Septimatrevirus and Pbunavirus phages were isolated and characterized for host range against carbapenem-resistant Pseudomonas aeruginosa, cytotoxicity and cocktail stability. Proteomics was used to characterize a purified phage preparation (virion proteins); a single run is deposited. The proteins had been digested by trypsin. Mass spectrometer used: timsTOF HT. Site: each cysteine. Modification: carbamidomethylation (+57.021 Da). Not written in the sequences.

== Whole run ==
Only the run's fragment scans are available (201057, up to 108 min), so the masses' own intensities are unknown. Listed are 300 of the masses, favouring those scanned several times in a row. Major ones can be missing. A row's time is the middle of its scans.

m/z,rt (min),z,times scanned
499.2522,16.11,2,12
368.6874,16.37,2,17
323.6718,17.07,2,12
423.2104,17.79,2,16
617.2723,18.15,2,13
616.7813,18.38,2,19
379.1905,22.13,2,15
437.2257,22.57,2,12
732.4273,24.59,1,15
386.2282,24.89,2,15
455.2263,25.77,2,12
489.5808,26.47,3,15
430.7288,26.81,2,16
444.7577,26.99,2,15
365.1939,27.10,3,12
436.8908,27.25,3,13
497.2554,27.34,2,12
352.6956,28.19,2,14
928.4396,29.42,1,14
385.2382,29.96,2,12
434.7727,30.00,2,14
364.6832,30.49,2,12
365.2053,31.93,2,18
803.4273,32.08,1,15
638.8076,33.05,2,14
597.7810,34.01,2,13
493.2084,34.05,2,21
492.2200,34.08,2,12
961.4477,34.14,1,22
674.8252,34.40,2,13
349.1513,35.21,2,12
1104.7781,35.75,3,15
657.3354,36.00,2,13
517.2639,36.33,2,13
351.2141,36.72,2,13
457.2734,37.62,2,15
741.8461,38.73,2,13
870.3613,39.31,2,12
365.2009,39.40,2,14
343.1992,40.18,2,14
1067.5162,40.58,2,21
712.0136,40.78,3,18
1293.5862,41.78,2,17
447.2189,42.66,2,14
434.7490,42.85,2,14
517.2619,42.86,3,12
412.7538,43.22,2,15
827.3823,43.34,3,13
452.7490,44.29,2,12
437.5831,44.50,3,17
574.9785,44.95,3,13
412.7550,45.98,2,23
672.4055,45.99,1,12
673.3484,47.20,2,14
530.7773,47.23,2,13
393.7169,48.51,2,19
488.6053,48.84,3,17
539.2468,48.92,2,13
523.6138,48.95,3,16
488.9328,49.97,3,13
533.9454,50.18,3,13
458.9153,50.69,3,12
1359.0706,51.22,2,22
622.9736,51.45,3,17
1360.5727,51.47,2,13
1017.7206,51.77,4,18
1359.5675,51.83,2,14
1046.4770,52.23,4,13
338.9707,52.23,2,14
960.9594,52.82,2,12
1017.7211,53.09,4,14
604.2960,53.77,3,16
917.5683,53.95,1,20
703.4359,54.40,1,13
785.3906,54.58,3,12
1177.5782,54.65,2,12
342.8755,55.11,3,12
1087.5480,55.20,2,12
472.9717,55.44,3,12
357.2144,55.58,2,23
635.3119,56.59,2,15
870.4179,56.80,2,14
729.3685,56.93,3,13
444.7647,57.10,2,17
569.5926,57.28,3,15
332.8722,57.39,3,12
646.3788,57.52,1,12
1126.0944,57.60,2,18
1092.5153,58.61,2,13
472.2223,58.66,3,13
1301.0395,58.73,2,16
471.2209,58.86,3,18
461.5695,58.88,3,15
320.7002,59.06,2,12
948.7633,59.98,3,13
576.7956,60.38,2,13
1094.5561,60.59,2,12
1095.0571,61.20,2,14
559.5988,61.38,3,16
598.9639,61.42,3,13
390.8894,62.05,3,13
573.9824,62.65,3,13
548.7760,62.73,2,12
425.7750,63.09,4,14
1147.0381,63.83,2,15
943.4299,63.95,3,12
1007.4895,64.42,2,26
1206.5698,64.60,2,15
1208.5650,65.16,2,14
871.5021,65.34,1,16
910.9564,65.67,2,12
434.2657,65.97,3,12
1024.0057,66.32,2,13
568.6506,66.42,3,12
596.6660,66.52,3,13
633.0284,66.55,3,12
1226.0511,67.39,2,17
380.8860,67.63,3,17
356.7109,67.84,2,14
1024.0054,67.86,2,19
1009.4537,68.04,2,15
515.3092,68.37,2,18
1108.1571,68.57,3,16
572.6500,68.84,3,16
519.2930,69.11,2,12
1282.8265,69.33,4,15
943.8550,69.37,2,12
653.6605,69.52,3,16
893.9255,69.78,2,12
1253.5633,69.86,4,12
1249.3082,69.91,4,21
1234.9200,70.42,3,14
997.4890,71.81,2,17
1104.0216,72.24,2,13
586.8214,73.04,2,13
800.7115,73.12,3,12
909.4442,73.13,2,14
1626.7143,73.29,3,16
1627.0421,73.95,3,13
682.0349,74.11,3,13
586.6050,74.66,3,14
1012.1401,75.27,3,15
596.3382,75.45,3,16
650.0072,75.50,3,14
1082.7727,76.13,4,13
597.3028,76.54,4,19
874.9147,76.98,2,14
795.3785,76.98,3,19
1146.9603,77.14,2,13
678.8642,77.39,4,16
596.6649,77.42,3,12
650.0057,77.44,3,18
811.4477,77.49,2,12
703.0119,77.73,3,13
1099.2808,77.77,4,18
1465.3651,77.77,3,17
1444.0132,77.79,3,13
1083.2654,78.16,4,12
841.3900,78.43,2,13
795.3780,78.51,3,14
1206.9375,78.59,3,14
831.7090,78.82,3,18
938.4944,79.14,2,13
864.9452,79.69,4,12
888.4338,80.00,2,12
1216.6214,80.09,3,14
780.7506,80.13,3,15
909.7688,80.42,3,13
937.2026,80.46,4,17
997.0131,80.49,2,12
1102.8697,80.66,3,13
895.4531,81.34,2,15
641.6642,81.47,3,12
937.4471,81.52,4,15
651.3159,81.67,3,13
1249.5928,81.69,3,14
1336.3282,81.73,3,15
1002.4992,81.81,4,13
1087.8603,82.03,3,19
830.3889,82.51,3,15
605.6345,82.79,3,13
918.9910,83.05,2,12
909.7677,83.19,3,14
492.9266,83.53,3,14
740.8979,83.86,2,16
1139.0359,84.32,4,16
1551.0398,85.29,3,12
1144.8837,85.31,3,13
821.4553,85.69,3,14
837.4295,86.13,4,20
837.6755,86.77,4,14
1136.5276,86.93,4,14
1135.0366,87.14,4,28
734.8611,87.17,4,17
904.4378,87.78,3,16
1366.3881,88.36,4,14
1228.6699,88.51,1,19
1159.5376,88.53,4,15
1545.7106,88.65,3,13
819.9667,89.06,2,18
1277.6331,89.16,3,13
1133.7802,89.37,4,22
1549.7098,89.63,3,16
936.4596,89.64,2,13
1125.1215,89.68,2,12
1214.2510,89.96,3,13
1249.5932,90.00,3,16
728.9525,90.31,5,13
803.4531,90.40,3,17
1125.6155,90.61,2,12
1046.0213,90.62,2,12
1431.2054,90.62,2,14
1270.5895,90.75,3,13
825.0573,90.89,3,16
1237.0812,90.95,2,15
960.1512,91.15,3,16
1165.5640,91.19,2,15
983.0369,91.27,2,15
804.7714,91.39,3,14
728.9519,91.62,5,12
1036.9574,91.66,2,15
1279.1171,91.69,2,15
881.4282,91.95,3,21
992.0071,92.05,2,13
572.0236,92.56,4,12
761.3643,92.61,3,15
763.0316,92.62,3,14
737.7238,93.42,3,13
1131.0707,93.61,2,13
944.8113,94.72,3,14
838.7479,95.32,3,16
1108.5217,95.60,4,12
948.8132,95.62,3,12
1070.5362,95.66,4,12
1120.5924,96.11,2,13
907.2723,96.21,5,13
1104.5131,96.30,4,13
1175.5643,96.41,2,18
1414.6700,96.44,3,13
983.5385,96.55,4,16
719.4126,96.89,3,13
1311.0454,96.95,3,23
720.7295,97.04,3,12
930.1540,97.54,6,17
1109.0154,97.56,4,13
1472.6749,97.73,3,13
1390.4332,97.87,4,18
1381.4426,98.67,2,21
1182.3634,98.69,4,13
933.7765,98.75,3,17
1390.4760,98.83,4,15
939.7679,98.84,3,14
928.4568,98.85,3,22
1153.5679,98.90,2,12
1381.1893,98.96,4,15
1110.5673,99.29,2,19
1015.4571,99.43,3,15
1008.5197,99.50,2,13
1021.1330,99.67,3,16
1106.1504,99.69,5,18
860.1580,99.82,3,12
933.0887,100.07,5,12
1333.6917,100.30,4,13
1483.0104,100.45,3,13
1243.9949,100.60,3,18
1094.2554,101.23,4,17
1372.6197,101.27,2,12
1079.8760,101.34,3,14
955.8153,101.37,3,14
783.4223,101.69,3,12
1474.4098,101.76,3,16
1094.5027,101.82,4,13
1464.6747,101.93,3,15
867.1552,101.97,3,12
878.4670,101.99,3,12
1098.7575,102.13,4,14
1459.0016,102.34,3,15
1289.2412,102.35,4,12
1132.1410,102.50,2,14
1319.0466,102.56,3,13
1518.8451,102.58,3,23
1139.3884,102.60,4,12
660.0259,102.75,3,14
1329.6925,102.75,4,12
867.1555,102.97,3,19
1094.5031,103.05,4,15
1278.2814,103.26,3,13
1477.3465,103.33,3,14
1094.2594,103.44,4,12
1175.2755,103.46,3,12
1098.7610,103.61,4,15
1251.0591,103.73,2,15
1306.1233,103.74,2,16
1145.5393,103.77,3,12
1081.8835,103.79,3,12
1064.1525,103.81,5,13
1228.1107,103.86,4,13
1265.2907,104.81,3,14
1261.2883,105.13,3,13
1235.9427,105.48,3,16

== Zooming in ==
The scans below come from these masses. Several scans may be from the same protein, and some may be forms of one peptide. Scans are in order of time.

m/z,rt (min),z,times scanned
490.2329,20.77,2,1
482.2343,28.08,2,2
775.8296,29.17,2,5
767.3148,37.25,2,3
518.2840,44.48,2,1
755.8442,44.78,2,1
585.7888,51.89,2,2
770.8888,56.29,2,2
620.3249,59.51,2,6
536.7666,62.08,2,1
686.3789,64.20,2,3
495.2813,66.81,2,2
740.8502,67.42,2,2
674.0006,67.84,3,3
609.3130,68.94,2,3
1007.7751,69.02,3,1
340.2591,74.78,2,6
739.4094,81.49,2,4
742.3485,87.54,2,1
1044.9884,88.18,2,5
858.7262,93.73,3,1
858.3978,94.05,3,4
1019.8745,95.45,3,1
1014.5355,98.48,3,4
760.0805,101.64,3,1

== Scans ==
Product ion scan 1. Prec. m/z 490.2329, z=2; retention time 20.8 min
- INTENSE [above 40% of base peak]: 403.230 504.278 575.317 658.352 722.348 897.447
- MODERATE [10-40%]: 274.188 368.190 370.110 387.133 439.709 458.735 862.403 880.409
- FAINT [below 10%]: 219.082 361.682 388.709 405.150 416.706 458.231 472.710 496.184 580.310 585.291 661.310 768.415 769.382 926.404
Peak assignments: int. M[Oxidation]A (219.082), y2 (274.188), y6 2+ (361.682), b3-H2O (387.133), y3 (403.230), b3 (405.150), y7-H2O 2+ (416.706), p-CH4SO 2+ (458.231), y4 (504.278), y5 (575.317), y6-CH4SO (658.352), y6 (722.348)
Candidate sequences:
1) EQM[Oxidation]ATEVR [99%]

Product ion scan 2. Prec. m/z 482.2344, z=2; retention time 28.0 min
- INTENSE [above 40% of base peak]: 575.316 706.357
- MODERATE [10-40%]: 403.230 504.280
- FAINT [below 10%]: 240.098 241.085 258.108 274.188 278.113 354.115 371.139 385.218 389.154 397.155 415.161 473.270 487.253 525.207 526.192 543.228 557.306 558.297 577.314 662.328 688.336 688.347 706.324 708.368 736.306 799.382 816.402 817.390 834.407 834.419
Relative to scan 1, this peptide measures about 16.00 Da lighter. The peaks in common include scan 1's y2, y3, y4 and y5. Moved by the same mass: that scan's b3 to 389.154, y6 to 706.357.
Peak assignments: b2-H2O (240.098), b2-NH3 (241.085), b2 (258.108), y2 (274.188), b3-H2O (371.139), y3-H2O (385.218), b3 (389.154), y3 (403.230), y4-NH3 (487.253), y4 (504.280), b5-H2O (543.228), y5-H2O (557.306), y5-NH3 (558.297), y5 (575.316), y6-H2O (688.347), y6 (706.357), y7-H2O (816.402), y7-NH3 (817.390), y7 (834.419)
Candidate sequences:
1) EQMATEVR [99%]

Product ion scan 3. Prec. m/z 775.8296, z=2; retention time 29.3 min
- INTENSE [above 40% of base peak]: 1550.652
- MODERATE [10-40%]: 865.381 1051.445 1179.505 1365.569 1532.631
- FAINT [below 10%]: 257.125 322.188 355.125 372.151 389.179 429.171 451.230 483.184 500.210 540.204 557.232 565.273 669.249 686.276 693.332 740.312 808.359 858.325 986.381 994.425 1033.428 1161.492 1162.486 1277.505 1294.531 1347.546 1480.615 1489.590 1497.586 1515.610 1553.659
Peak assignments: b3 (257.125), y2 (322.188), b4-NH3 (355.125), b4 (372.151), int. NADQ (429.171), y3 (451.230), b5-NH3 (483.184), b5 (500.210), b6-NH3 (540.204), b6 (557.232), y4 (565.273), b7-NH3 (669.249), b7 (686.276), y5 (693.332), y13 2+ (740.312), y6 (808.359), b9 (858.325), y7 (865.381), b10 (986.381), y8 (994.425), y9-H2O (1033.428), y9 (1051.445), y10-H2O (1161.492), y10-NH3 (1162.486), y10 (1179.505), y11-NH3 (1277.505), y11 (1294.531), y12-H2O (1347.546), y12 (1365.569), p (1550.652)
Candidate sequences:
1) ANADQGEGDQNEFR [99%]

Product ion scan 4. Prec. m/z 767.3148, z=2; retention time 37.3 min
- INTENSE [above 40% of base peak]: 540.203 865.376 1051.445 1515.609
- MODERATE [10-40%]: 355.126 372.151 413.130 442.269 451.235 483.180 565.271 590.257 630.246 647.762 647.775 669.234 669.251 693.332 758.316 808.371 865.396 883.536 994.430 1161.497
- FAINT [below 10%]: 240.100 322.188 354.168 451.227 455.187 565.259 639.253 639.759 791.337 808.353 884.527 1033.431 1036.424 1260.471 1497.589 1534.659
Compared with scan 3, this peptide measures about 17.03 Da lighter. Shared peaks include that scan's y2, y3, y4, y5, y6, y7, y8 and y9. Shifted by that mass: that scan's b3 to 240.100, b4 to 355.126, b5 to 483.180, b6 to 540.203, b7 to 669.251.
Peak assignments: b3 (240.100), y2 (322.188), b4 (355.126), int. QNE (372.151), y3 (451.227), a5 (455.187), b5 (483.180), b6 (540.203), y4 (565.271), y10 2+ (590.257), y11-NH3 2+ (639.253), y11-NH3 2+ isotope (639.759), y11 2+ (647.762), b7 (669.251), y5 (693.332), p-H2O 2+ (758.316), y6-NH3 (791.337), y6 (808.353), y7 (865.376), y8 (994.430), y9-H2O (1033.431), y9 (1051.445), y10-H2O (1161.497)
Candidate sequences:
1) AN[Ammonia-loss]ADQGEGDQNEFR [65%]

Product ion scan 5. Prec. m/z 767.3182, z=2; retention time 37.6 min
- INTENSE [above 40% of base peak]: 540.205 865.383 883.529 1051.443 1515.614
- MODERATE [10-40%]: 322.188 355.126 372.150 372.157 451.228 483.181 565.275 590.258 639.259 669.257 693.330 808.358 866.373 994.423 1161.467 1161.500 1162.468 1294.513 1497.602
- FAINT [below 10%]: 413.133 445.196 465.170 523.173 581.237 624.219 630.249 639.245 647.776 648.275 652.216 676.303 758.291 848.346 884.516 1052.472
Against scan 3, the neutral mass is about 17.02 Da lighter. Recurring here: scan 3's y3, y4, y5, y6, y7, y8, y9 and y11. Shifted by that mass: scan 3's b4 to 355.126, b5 to 483.181, b6 to 540.205, b7 to 669.257.
Peak assignments: y2 (322.188), b4 (355.126), int. QNE (372.150), y3 (451.228), b5-H2O (465.170), b5 (483.181), b6-NH3 (523.173), b6 (540.205), y4 (565.275), y10 2+ (590.258), y11-NH3 2+ (639.259), y11 2+ (647.776), y11 2+ isotope (648.275), b7-NH3 (652.216), b7 (669.257), y5-NH3 (676.303), y5 (693.330), y6 (808.358), y7-NH3 (848.346), y7 (865.383), y8 (994.423), y9 (1051.443), y10-H2O (1161.500), y10-NH3 (1162.468), y11 (1294.513)
Candidate sequences:
1) AN[Ammonia-loss]ADQGEGDQNEFR [70%]

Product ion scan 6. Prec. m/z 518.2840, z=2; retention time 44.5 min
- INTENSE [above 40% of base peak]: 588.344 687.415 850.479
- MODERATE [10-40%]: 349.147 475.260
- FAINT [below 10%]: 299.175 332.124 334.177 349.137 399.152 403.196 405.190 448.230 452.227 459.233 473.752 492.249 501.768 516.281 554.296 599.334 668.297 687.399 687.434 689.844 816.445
Peak assignments: b3-NH3 (332.124), b3 (349.147), y4 (475.260), y5 (588.344), y6 (687.415), y7 (850.479)
Candidate sequences:
1) GQYVLSNVR [99%]

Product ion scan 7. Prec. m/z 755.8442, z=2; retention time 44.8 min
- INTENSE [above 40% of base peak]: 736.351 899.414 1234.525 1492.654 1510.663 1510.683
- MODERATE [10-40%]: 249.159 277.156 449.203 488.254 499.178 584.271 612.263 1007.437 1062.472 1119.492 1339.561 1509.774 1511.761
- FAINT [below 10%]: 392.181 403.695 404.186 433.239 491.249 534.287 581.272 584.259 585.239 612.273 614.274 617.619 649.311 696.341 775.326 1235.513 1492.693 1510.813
Peak assignments: a2 (249.159), b2 (277.156), b3 (392.181), y4 (433.239), b4 (449.203), int. DGYY (499.178), y5 (534.287), a5 (584.271), b5 (612.263), y6 (649.311), y7 (736.351), b6 (775.326), y8 (899.414), y9 (1062.472), y10 (1119.492), y11 (1234.525), p (1510.663)
Candidate sequences:
1) YLDGYYSDTANTK [99%]

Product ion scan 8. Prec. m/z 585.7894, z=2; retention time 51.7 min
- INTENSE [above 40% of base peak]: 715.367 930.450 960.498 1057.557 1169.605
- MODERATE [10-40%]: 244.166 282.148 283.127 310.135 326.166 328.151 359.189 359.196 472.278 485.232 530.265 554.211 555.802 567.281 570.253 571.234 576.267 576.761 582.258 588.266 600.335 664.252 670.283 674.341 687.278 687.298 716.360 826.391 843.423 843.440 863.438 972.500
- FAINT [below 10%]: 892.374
Peak assignments: nothing assigned
Candidate sequences: unknown

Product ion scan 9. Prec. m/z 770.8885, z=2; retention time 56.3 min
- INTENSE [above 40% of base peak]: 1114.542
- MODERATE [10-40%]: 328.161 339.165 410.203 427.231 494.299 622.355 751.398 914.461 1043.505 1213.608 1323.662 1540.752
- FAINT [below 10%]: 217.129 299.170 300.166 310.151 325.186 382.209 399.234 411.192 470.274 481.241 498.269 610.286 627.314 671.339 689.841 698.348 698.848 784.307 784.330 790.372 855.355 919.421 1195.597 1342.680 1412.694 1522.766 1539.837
Peak assignments: int. AQV (299.170), a4 (300.166), b4-H2O (310.151), b4 (328.161), a5 (399.234), b5-NH3 (410.203), b5 (427.231), a6 (470.274), b6-NH3 (481.241), y4 (494.299), b6 (498.269), b7-NH3 (610.286), y5 (622.355), b7 (627.314), y11 2+ (671.339), y12-NH3 2+ (698.348), y6 (751.398), b8 (790.372), y7 (914.461), b9 (919.421), y8 (1043.505), y9 (1114.542), y10-H2O (1195.597), y10 (1213.608), y11-H2O (1323.662), y12 (1412.694)
Candidate sequences:
1) GAAQVAEYEQYAIK [99%]

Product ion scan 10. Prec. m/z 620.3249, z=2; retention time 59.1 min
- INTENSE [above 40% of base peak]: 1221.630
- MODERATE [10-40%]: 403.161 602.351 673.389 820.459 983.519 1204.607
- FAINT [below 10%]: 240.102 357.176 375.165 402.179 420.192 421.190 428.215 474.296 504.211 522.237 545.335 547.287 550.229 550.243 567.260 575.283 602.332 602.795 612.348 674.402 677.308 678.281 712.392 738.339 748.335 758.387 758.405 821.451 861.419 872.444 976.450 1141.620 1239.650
Peak assignments: b2-NH3 (240.102), int. GALD (357.176), b3-H2O (402.179), b3-NH3 (403.161), b3 (420.192), y4 (474.296), y5 (545.335), y10-H2O 2+ (547.287), b4-NH3 (550.229), b4 (567.260), y6 (602.351), y7 (673.389), b6-H2O (677.308), b6-NH3 (678.281), b7-H2O (748.335), y8 (820.459), b8-H2O (861.419), b9-H2O (976.450), y9 (983.519), p (1239.650)
Candidate sequences:
1) QQYFAGALDVK [99%]

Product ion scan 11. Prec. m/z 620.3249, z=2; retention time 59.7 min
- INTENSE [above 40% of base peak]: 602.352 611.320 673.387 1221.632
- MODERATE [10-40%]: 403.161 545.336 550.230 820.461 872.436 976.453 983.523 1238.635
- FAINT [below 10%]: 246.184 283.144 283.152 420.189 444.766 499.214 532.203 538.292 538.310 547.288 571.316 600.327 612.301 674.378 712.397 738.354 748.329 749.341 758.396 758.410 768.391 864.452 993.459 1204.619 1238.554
The same precursor as scan 10. Recurring here: that scan's b3, y5, y6, y7, y8 and y9.
Peak assignments: y2 (246.184), b3-NH3 (403.161), b3 (420.189), y5 (545.336), y10-H2O 2+ (547.288), b4-NH3 (550.230), y6 (602.352), p-H2O 2+ (611.320), y7 (673.387), b7-H2O (748.329), y8 (820.461), b9-H2O (976.453), y9 (983.523)
Candidate sequences:
1) QQYFAGALDVK [99%]

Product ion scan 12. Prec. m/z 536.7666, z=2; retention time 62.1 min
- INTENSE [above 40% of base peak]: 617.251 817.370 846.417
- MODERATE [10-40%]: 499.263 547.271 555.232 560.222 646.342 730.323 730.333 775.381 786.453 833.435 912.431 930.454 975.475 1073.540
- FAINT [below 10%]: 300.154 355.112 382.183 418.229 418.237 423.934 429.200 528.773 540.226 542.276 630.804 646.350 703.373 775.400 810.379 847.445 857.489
Peak assignments: y4 (560.222), y5 (617.251), y6 (730.333), b8 (810.379), y7 (817.370), y8-H2O (912.431), y8 (930.454)
Candidate sequences:
1) AAISLGCHPF [99%]

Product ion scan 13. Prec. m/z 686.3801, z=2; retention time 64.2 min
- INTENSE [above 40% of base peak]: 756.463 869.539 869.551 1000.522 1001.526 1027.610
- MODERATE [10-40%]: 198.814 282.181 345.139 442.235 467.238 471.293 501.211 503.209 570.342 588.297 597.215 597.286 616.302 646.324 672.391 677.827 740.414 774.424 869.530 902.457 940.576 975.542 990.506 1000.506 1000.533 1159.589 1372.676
Peak assignments: b4 (345.139), y4 (471.293), b6 (503.209), a7 (588.297), b7 (616.302), y7 (756.463), y8 (869.551), y9 (940.576), y10 (1027.610)
Candidate sequences:
1) SEGASALATINPLK [90%]

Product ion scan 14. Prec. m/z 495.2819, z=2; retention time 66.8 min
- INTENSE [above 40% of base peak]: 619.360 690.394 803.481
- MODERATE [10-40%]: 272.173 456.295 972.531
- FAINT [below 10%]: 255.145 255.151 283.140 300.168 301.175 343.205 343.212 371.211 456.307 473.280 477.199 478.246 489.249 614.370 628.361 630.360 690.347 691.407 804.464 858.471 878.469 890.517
Peak assignments: y2-NH3 (255.145), y2 (272.173), b2 (300.168), y3 (343.212), b3 (371.211), y4 (456.295), y5 (619.360), y6 (690.394), y7 (803.481)
Candidate sequences:
1) WLAYLAPR [99%]

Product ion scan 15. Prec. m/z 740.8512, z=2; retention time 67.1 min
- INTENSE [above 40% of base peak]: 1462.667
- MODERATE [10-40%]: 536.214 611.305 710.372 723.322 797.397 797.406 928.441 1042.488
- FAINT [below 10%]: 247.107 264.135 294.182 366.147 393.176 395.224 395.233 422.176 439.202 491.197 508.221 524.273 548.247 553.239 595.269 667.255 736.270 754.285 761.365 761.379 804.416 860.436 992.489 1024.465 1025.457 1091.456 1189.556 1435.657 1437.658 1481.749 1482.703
Peak assignments: a2 (264.135), y2 (294.182), y3 (395.233), b3-NH3 (422.176), b3 (439.202), y4 (524.273), b4-NH3 (536.214), b4 (553.239), y5 (611.305), b5-NH3 (667.255), y6 (710.372), b6-NH3 (754.285), y7 (797.406), y8 (928.441), y9-NH3 (1025.457), y9 (1042.488), y10 (1189.556)
Candidate sequences:
1) QYFNMSVSETFK [90%]

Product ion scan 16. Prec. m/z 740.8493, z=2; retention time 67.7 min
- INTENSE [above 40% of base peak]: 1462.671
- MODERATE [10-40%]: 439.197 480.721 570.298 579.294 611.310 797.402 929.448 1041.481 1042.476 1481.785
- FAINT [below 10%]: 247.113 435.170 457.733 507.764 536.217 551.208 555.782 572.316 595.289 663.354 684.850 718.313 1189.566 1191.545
The same precursor as scan 15. Recurring here: scan 15's b3, y5, y7, y9 and y10.
Peak assignments: b3 (439.197), b4-NH3 (536.217), y10 2+ (595.289), y5 (611.310), y7 (797.402), y9 (1042.476), y10 (1189.566)
Candidate sequences:
1) QYFNMSVSETFK [90%]

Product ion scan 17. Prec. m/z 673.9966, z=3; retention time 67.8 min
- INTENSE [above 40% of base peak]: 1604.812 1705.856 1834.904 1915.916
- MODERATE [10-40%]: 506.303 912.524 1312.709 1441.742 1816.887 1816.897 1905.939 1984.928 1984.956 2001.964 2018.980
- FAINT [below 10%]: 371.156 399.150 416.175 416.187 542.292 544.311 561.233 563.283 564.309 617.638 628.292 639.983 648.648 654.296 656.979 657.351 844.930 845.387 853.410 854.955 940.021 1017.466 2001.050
Peak assignments: b4-NH3 (399.150), b4 (416.175), y8 2+ (506.303), b5-H2O (561.233), y7 (912.524), y10 (1312.709), y11 (1441.742), y12 (1604.812), y13 (1705.856), y14-H2O (1816.887), y14 (1834.904), y15 (1905.939)
Candidate sequences:
1) NAETYEWDVPREELLR [99%]

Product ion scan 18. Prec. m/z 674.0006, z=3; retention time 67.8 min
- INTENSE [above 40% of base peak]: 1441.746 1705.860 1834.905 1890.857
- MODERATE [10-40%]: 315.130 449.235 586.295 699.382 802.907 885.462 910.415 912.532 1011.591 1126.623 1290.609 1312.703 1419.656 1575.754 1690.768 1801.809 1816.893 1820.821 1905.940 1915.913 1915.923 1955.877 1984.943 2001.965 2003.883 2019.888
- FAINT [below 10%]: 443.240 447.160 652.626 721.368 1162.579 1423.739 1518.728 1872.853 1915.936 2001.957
Same precursor as scan 17 and at about the same time. The peaks in common include that scan's y7, y10, y11, y13, y14 and y15.
Peak assignments: b3 (315.130), y12 2+ (802.907), y7 (912.532), y8 (1011.591), y9 (1126.623), y10 (1312.703), y11-H2O (1423.739), y11 (1441.746), y13 (1705.860), y14-H2O (1816.893), y14 (1834.905), y15 (1905.940)
Candidate sequences:
1) NAETYEWDVPREELLR [99%]
Another precursor seems to contribute: MAENGVEEFEWLHSSAGK (3+), giving y5 (449.235), y6 (586.295), y7 (699.382), y8 (885.462), y11 (1290.609), y12 (1419.656), y13 (1518.728), y14 (1575.754)

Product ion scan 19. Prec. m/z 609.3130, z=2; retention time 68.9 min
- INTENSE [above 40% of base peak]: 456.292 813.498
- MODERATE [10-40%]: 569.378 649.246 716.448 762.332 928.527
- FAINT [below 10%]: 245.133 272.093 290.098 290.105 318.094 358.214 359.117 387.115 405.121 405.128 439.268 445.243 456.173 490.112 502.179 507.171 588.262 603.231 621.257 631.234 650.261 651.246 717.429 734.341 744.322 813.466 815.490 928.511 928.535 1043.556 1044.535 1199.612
Peak assignments: b3 (290.098), int. SDD (318.094), int. PFI (358.214), b4-H2O (387.115), b4 (405.128), y4-NH3 (439.268), y4 (456.292), b5 (502.179), y5 (569.378), a6 (621.257), b6-H2O (631.234), b6 (649.246), y6 (716.448), a7 (734.341), b7-H2O (744.322), b7 (762.332), y7 (813.498), y8 (928.527), y9 (1043.556)
Candidate sequences:
1) SSDDPFIPALR [99%]

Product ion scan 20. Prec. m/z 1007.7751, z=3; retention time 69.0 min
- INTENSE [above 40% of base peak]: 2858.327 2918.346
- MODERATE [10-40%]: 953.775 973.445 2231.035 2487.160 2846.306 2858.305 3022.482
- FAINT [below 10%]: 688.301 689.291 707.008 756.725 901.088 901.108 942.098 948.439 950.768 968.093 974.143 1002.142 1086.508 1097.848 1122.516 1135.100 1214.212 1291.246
Peak assignments: nothing assigned
Candidate sequences: unidentified

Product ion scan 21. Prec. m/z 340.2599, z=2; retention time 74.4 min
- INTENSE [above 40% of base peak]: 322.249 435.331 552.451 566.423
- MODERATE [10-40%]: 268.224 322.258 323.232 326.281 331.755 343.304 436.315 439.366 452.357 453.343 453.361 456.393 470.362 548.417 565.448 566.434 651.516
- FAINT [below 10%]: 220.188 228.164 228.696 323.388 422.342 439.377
Peak assignments: nothing assigned
Candidate sequences: unassigned

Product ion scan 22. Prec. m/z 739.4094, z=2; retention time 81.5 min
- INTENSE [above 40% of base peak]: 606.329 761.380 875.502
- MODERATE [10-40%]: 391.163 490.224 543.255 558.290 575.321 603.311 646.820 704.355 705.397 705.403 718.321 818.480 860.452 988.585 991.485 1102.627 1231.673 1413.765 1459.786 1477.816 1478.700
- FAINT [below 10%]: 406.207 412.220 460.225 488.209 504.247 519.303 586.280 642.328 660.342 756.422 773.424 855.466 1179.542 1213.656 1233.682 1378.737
Peak assignments: int. FEN (391.163), y3 (406.207), int. SLQM (460.225), b4 (490.224), int. FENL (504.247), y4 (519.303), a5 (575.321), b5-NH3 (586.280), b5 (603.311), y5 (606.329), b6-H2O (642.328), b6 (660.342), y6 (705.397), b7 (773.424), y7 (818.480), b8-NH3 (855.466), y8 (875.502), y9 (988.585), y10 (1102.627), y11-H2O (1213.656), y11 (1231.673), y12 (1378.737), p (1477.816)
Candidate sequences:
1) VFENLGLVSLQMK [99%]
Another precursor seems to contribute: GELGMMVGTLEEGR (2+), giving y6 (704.355), b7 (718.321), y7 (761.380), y8 (860.452), y9 (991.485), y11 (1179.542)

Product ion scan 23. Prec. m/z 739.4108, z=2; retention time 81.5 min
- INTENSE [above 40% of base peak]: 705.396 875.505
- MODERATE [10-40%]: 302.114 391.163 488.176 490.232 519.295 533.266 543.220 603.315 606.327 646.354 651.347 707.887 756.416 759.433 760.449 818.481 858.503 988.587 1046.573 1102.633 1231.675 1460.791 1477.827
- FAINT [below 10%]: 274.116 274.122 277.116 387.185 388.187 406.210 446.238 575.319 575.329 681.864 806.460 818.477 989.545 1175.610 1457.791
The same precursor as scan 22 and at about the same time. Recurring here: that scan's y4, y5, y6, y7, y8, y9, y10 and y11.
Peak assignments: int. FE (277.116), int. FEN (391.163), y3 (406.210), b4 (490.232), y4 (519.295), a5 (575.319), b5 (603.315), y5 (606.327), y6 (705.396), y7 (818.481), y8 (875.505), y9 (988.587), y10 (1102.633), y11 (1231.675)
Candidate sequences:
1) VFENLGLVSLQMK [99%]
Another precursor seems to contribute: DWEGMVLLSSSPR (2+), giving b2 (302.114), y4 (446.238), b4 (488.176), y5 (533.266), y6 (646.354), y7 (759.433), y8 (858.503), y9 (989.545), y10 (1046.573), y11 (1175.610)

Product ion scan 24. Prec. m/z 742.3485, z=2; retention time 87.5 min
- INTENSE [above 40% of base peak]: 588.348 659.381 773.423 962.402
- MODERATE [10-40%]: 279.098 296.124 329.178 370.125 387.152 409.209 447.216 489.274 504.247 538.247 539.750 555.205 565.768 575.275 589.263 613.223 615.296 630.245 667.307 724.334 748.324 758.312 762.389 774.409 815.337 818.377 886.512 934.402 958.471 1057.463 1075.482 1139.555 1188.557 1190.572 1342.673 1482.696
Peak assignments: y2-NH3 (279.098), y2 (296.124), b3-NH3 (370.125), b3 (387.152), y3 (409.209), b5-NH3 (613.223), b5 (630.245), b6 (758.312), b7 (815.337), a8 (934.402), b8 (962.402), b9-H2O (1057.463), b9 (1075.482), b10 (1188.557)
Candidate sequences:
1) QEEWGQGFILNY [99%]

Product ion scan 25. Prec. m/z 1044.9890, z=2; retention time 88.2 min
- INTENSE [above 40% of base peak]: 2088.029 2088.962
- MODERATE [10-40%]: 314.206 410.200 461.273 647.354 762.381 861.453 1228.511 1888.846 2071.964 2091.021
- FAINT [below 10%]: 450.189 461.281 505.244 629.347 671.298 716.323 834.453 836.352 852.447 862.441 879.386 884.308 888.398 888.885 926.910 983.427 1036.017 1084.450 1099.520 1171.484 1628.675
Peak assignments: b3 (314.206), b4 (461.273), y4 (505.244), b5-H2O (629.347), b5 (647.354), b6 (762.381), y7 (836.352), b7 (861.453), y15-H2O 2+ (879.386), y15 2+ (888.398), y8 (983.427), y9 (1084.450), y10 (1171.484), y11 (1228.511), y14 (1628.675), y16 (1888.846), p (2088.962)
Candidate sequences:
1) TVLFWDVGSTFDTDCPTK [99%]

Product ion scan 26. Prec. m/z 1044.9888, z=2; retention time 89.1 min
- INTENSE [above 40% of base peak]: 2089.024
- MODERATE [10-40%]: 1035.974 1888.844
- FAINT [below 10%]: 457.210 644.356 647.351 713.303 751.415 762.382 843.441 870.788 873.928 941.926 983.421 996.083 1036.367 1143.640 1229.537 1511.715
Same precursor as scan 25. Recurring here: that scan's b5, b6, y8 and y16.
Peak assignments: b5 (647.351), y13-NH3 2+ (713.303), b6 (762.382), b7-H2O (843.441), y8 (983.421), p-H2O 2+ (1035.974), y16 (1888.844)
Candidate sequences:
1) TVLFWDVGSTFDTDCPTK [60%]

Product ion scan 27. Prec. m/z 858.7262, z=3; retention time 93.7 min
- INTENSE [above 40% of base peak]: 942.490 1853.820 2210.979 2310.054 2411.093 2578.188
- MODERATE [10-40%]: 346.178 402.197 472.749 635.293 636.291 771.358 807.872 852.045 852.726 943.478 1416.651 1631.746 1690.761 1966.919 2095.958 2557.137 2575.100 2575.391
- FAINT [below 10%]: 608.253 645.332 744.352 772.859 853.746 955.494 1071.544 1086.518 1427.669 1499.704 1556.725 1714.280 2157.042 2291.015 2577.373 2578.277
Peak assignments: b3-H2O (346.178), b5 (608.253), y6 (771.358), b13-NH3 2+ (807.872), p-H2O 3+ (852.726), b13 (1631.746), y14 (1690.761), y15 (1853.820), y16 (1966.919), y17 (2095.958), y18 (2210.979), y19 (2310.054), y20 (2411.093)
Candidate sequences:
1) YTVDEIYDFLDKEGDN[Deamidated]FTNFK [45%]
2) YTVDEIYDFLDKEGDNFTN[Deamidated]FK [40%]
Same sequence; the site is what is uncertain.

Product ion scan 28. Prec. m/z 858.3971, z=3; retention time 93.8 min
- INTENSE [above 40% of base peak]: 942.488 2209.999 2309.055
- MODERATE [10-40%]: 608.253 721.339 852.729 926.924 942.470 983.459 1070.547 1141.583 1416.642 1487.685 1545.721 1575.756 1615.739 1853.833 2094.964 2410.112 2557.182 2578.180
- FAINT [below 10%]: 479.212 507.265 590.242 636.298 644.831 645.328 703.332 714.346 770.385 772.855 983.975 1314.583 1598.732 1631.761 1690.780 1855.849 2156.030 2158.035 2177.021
Peak assignments: b4 (479.212), b5-H2O (590.242), b5 (608.253), b6-H2O (703.332), y12 2+ (714.346), b6 (721.339), y6 (770.385), p-NH3 3+ (852.729), y15 2+ (926.924), y16 2+ (983.459), y11 (1314.583), b13 (1631.761), y17 (2094.964), y18 (2209.999), y19 (2309.055), y20 (2410.112)
Candidate sequences:
1) YTVDEIYDFLDKEGDNFTNFK [99%]

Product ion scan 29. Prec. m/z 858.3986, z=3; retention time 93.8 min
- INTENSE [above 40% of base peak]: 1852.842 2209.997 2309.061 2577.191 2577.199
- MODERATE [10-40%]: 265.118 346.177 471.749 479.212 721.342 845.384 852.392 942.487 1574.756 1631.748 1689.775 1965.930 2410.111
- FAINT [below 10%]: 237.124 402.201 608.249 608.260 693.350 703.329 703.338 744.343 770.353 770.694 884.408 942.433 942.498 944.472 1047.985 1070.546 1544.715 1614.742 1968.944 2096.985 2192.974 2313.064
The same precursor as scan 28 and at about the same time. The peaks in common include that scan's b4, b5, b6, b13, y18, y19 and y20.
Peak assignments: a2 (237.124), b2 (265.118), b3-H2O (346.177), b4 (479.212), b5 (608.260), a6 (693.350), b6-H2O (703.329), b6 (721.342), y14 2+ (845.384), p-H2O 3+ (852.392), b7 (884.408), y8 (942.433), y17 2+ (1047.985), y13 (1574.756), b13 (1631.748), y14 (1689.775), y15 (1852.842), y16 (1965.930), y18-NH3 (2192.974), y18 (2209.997), y19 (2309.061), y20 (2410.111)
Candidate sequences:
1) YTVDEIYDFLDKEGDNFTNFK [90%]

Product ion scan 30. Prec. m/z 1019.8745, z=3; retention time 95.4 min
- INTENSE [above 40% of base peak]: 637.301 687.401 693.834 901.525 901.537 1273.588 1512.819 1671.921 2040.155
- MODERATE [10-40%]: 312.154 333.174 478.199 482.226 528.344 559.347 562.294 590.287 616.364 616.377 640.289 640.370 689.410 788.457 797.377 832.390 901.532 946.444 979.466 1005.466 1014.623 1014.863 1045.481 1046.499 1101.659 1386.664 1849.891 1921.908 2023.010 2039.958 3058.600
Peak assignments: int. PVD (312.154), y3 (333.174), y5 (559.347), a5 (562.294), b5 (590.287), y6 (616.364), y7 (687.401), y8 (788.457), b7 (832.390), y9 (901.537), b8 (946.444), y10 (1014.623), b9 (1045.481), y11 (1101.659), b11 (1273.588), b12 (1386.664), y17 (1671.921)
Candidate sequences:
1) VTM[Oxidation]EINQNVNNLPVDSTASILTAGLLGEK [99%]

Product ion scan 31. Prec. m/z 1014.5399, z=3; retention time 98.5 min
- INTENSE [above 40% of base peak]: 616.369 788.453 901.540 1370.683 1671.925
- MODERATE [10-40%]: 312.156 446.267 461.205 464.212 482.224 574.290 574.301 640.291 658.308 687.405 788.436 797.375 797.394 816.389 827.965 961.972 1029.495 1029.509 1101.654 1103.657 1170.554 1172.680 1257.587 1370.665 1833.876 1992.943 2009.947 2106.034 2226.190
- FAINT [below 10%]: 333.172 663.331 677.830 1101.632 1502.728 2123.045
Relative to scan 30, the neutral mass is about 16.00 Da lighter. Recurring here: that scan's y3, y6, y7, y8, y9, y11 and y17. Moved by the same mass: scan 30's b5 to 574.290, b7 to 816.389, b11 to 1257.587, b12 to 1370.665.
Peak assignments: int. PVD (312.156), y3 (333.172), y4 (446.267), b4 (461.205), b5 (574.290), y6 (616.369), y7 (687.405), y8 (788.453), b7 (816.389), y17-NH3 2+ (827.965), y9 (901.540), b9 (1029.509), y11 (1101.654), y12 (1172.680), b11 (1257.587), b12 (1370.665), y17 (1671.925), b19-H2O (2009.947), b20-H2O (2123.045), y22 (2226.190)
Candidate sequences:
1) VTMEINQNVNNLPVDSTASILTAGLLGEK [99%]

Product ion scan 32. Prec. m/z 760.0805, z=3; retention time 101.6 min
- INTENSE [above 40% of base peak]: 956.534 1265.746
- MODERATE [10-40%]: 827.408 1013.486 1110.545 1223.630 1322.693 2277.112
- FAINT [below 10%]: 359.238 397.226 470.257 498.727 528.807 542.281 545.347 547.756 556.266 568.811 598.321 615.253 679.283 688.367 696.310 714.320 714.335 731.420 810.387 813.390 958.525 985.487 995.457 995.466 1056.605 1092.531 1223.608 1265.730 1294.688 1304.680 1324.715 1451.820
Peak assignments: y3 (359.238), int. IWP (397.226), y8-NH3 2+ (470.257), b8-NH3 2+ (498.727), y5 (545.347), b5 (615.253), b6-H2O (696.310), b6 (714.320), y6 (731.420), b7-NH3 (810.387), b7 (827.408), y8 (956.534), a8 (985.487), b8-H2O (995.466), b8 (1013.486), b9-H2O (1092.531), b9 (1110.545), b10 (1223.630), y11 (1265.730), b11-H2O (1304.680), b11 (1322.693), y12 (1451.820)
Candidate sequences:
1) QHDFSVIWPLVPQWSVLAR [99%]

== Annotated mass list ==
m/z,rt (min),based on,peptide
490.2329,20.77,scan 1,EQM[Oxidation]ATEVR
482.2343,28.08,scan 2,EQMATEVR
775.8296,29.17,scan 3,ANADQGEGDQNEFR
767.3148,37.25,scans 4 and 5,AN[Ammonia-loss]ADQGEGDQNEFR (uncertain)
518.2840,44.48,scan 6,GQYVLSNVR
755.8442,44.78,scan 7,YLDGYYSDTANTK
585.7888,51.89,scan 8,unlabelled
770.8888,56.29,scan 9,GAAQVAEYEQYAIK
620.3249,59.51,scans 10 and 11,QQYFAGALDVK
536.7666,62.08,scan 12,AAISLGCHPF
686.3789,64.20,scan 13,SEGASALATINPLK
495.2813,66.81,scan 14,WLAYLAPR
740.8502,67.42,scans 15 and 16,QYFNMSVSETFK
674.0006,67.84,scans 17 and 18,NAETYEWDVPREELLR
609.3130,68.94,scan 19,SSDDPFIPALR
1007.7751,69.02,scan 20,unlabelled
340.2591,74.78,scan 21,unlabelled
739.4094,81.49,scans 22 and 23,VFENLGLVSLQMK
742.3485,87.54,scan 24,QEEWGQGFILNY
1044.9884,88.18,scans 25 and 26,TVLFWDVGSTFDTDCPTK
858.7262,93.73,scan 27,YTVDEIYDFLDKEGDN[Deamidated]FTNFK (site uncertain)
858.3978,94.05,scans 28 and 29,YTVDEIYDFLDKEGDNFTNFK
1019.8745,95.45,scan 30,VTM[Oxidation]EINQNVNNLPVDSTASILTAGLLGEK
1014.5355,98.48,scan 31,VTMEINQNVNNLPVDSTASILTAGLLGEK
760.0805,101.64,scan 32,QHDFSVIWPLVPQWSVLAR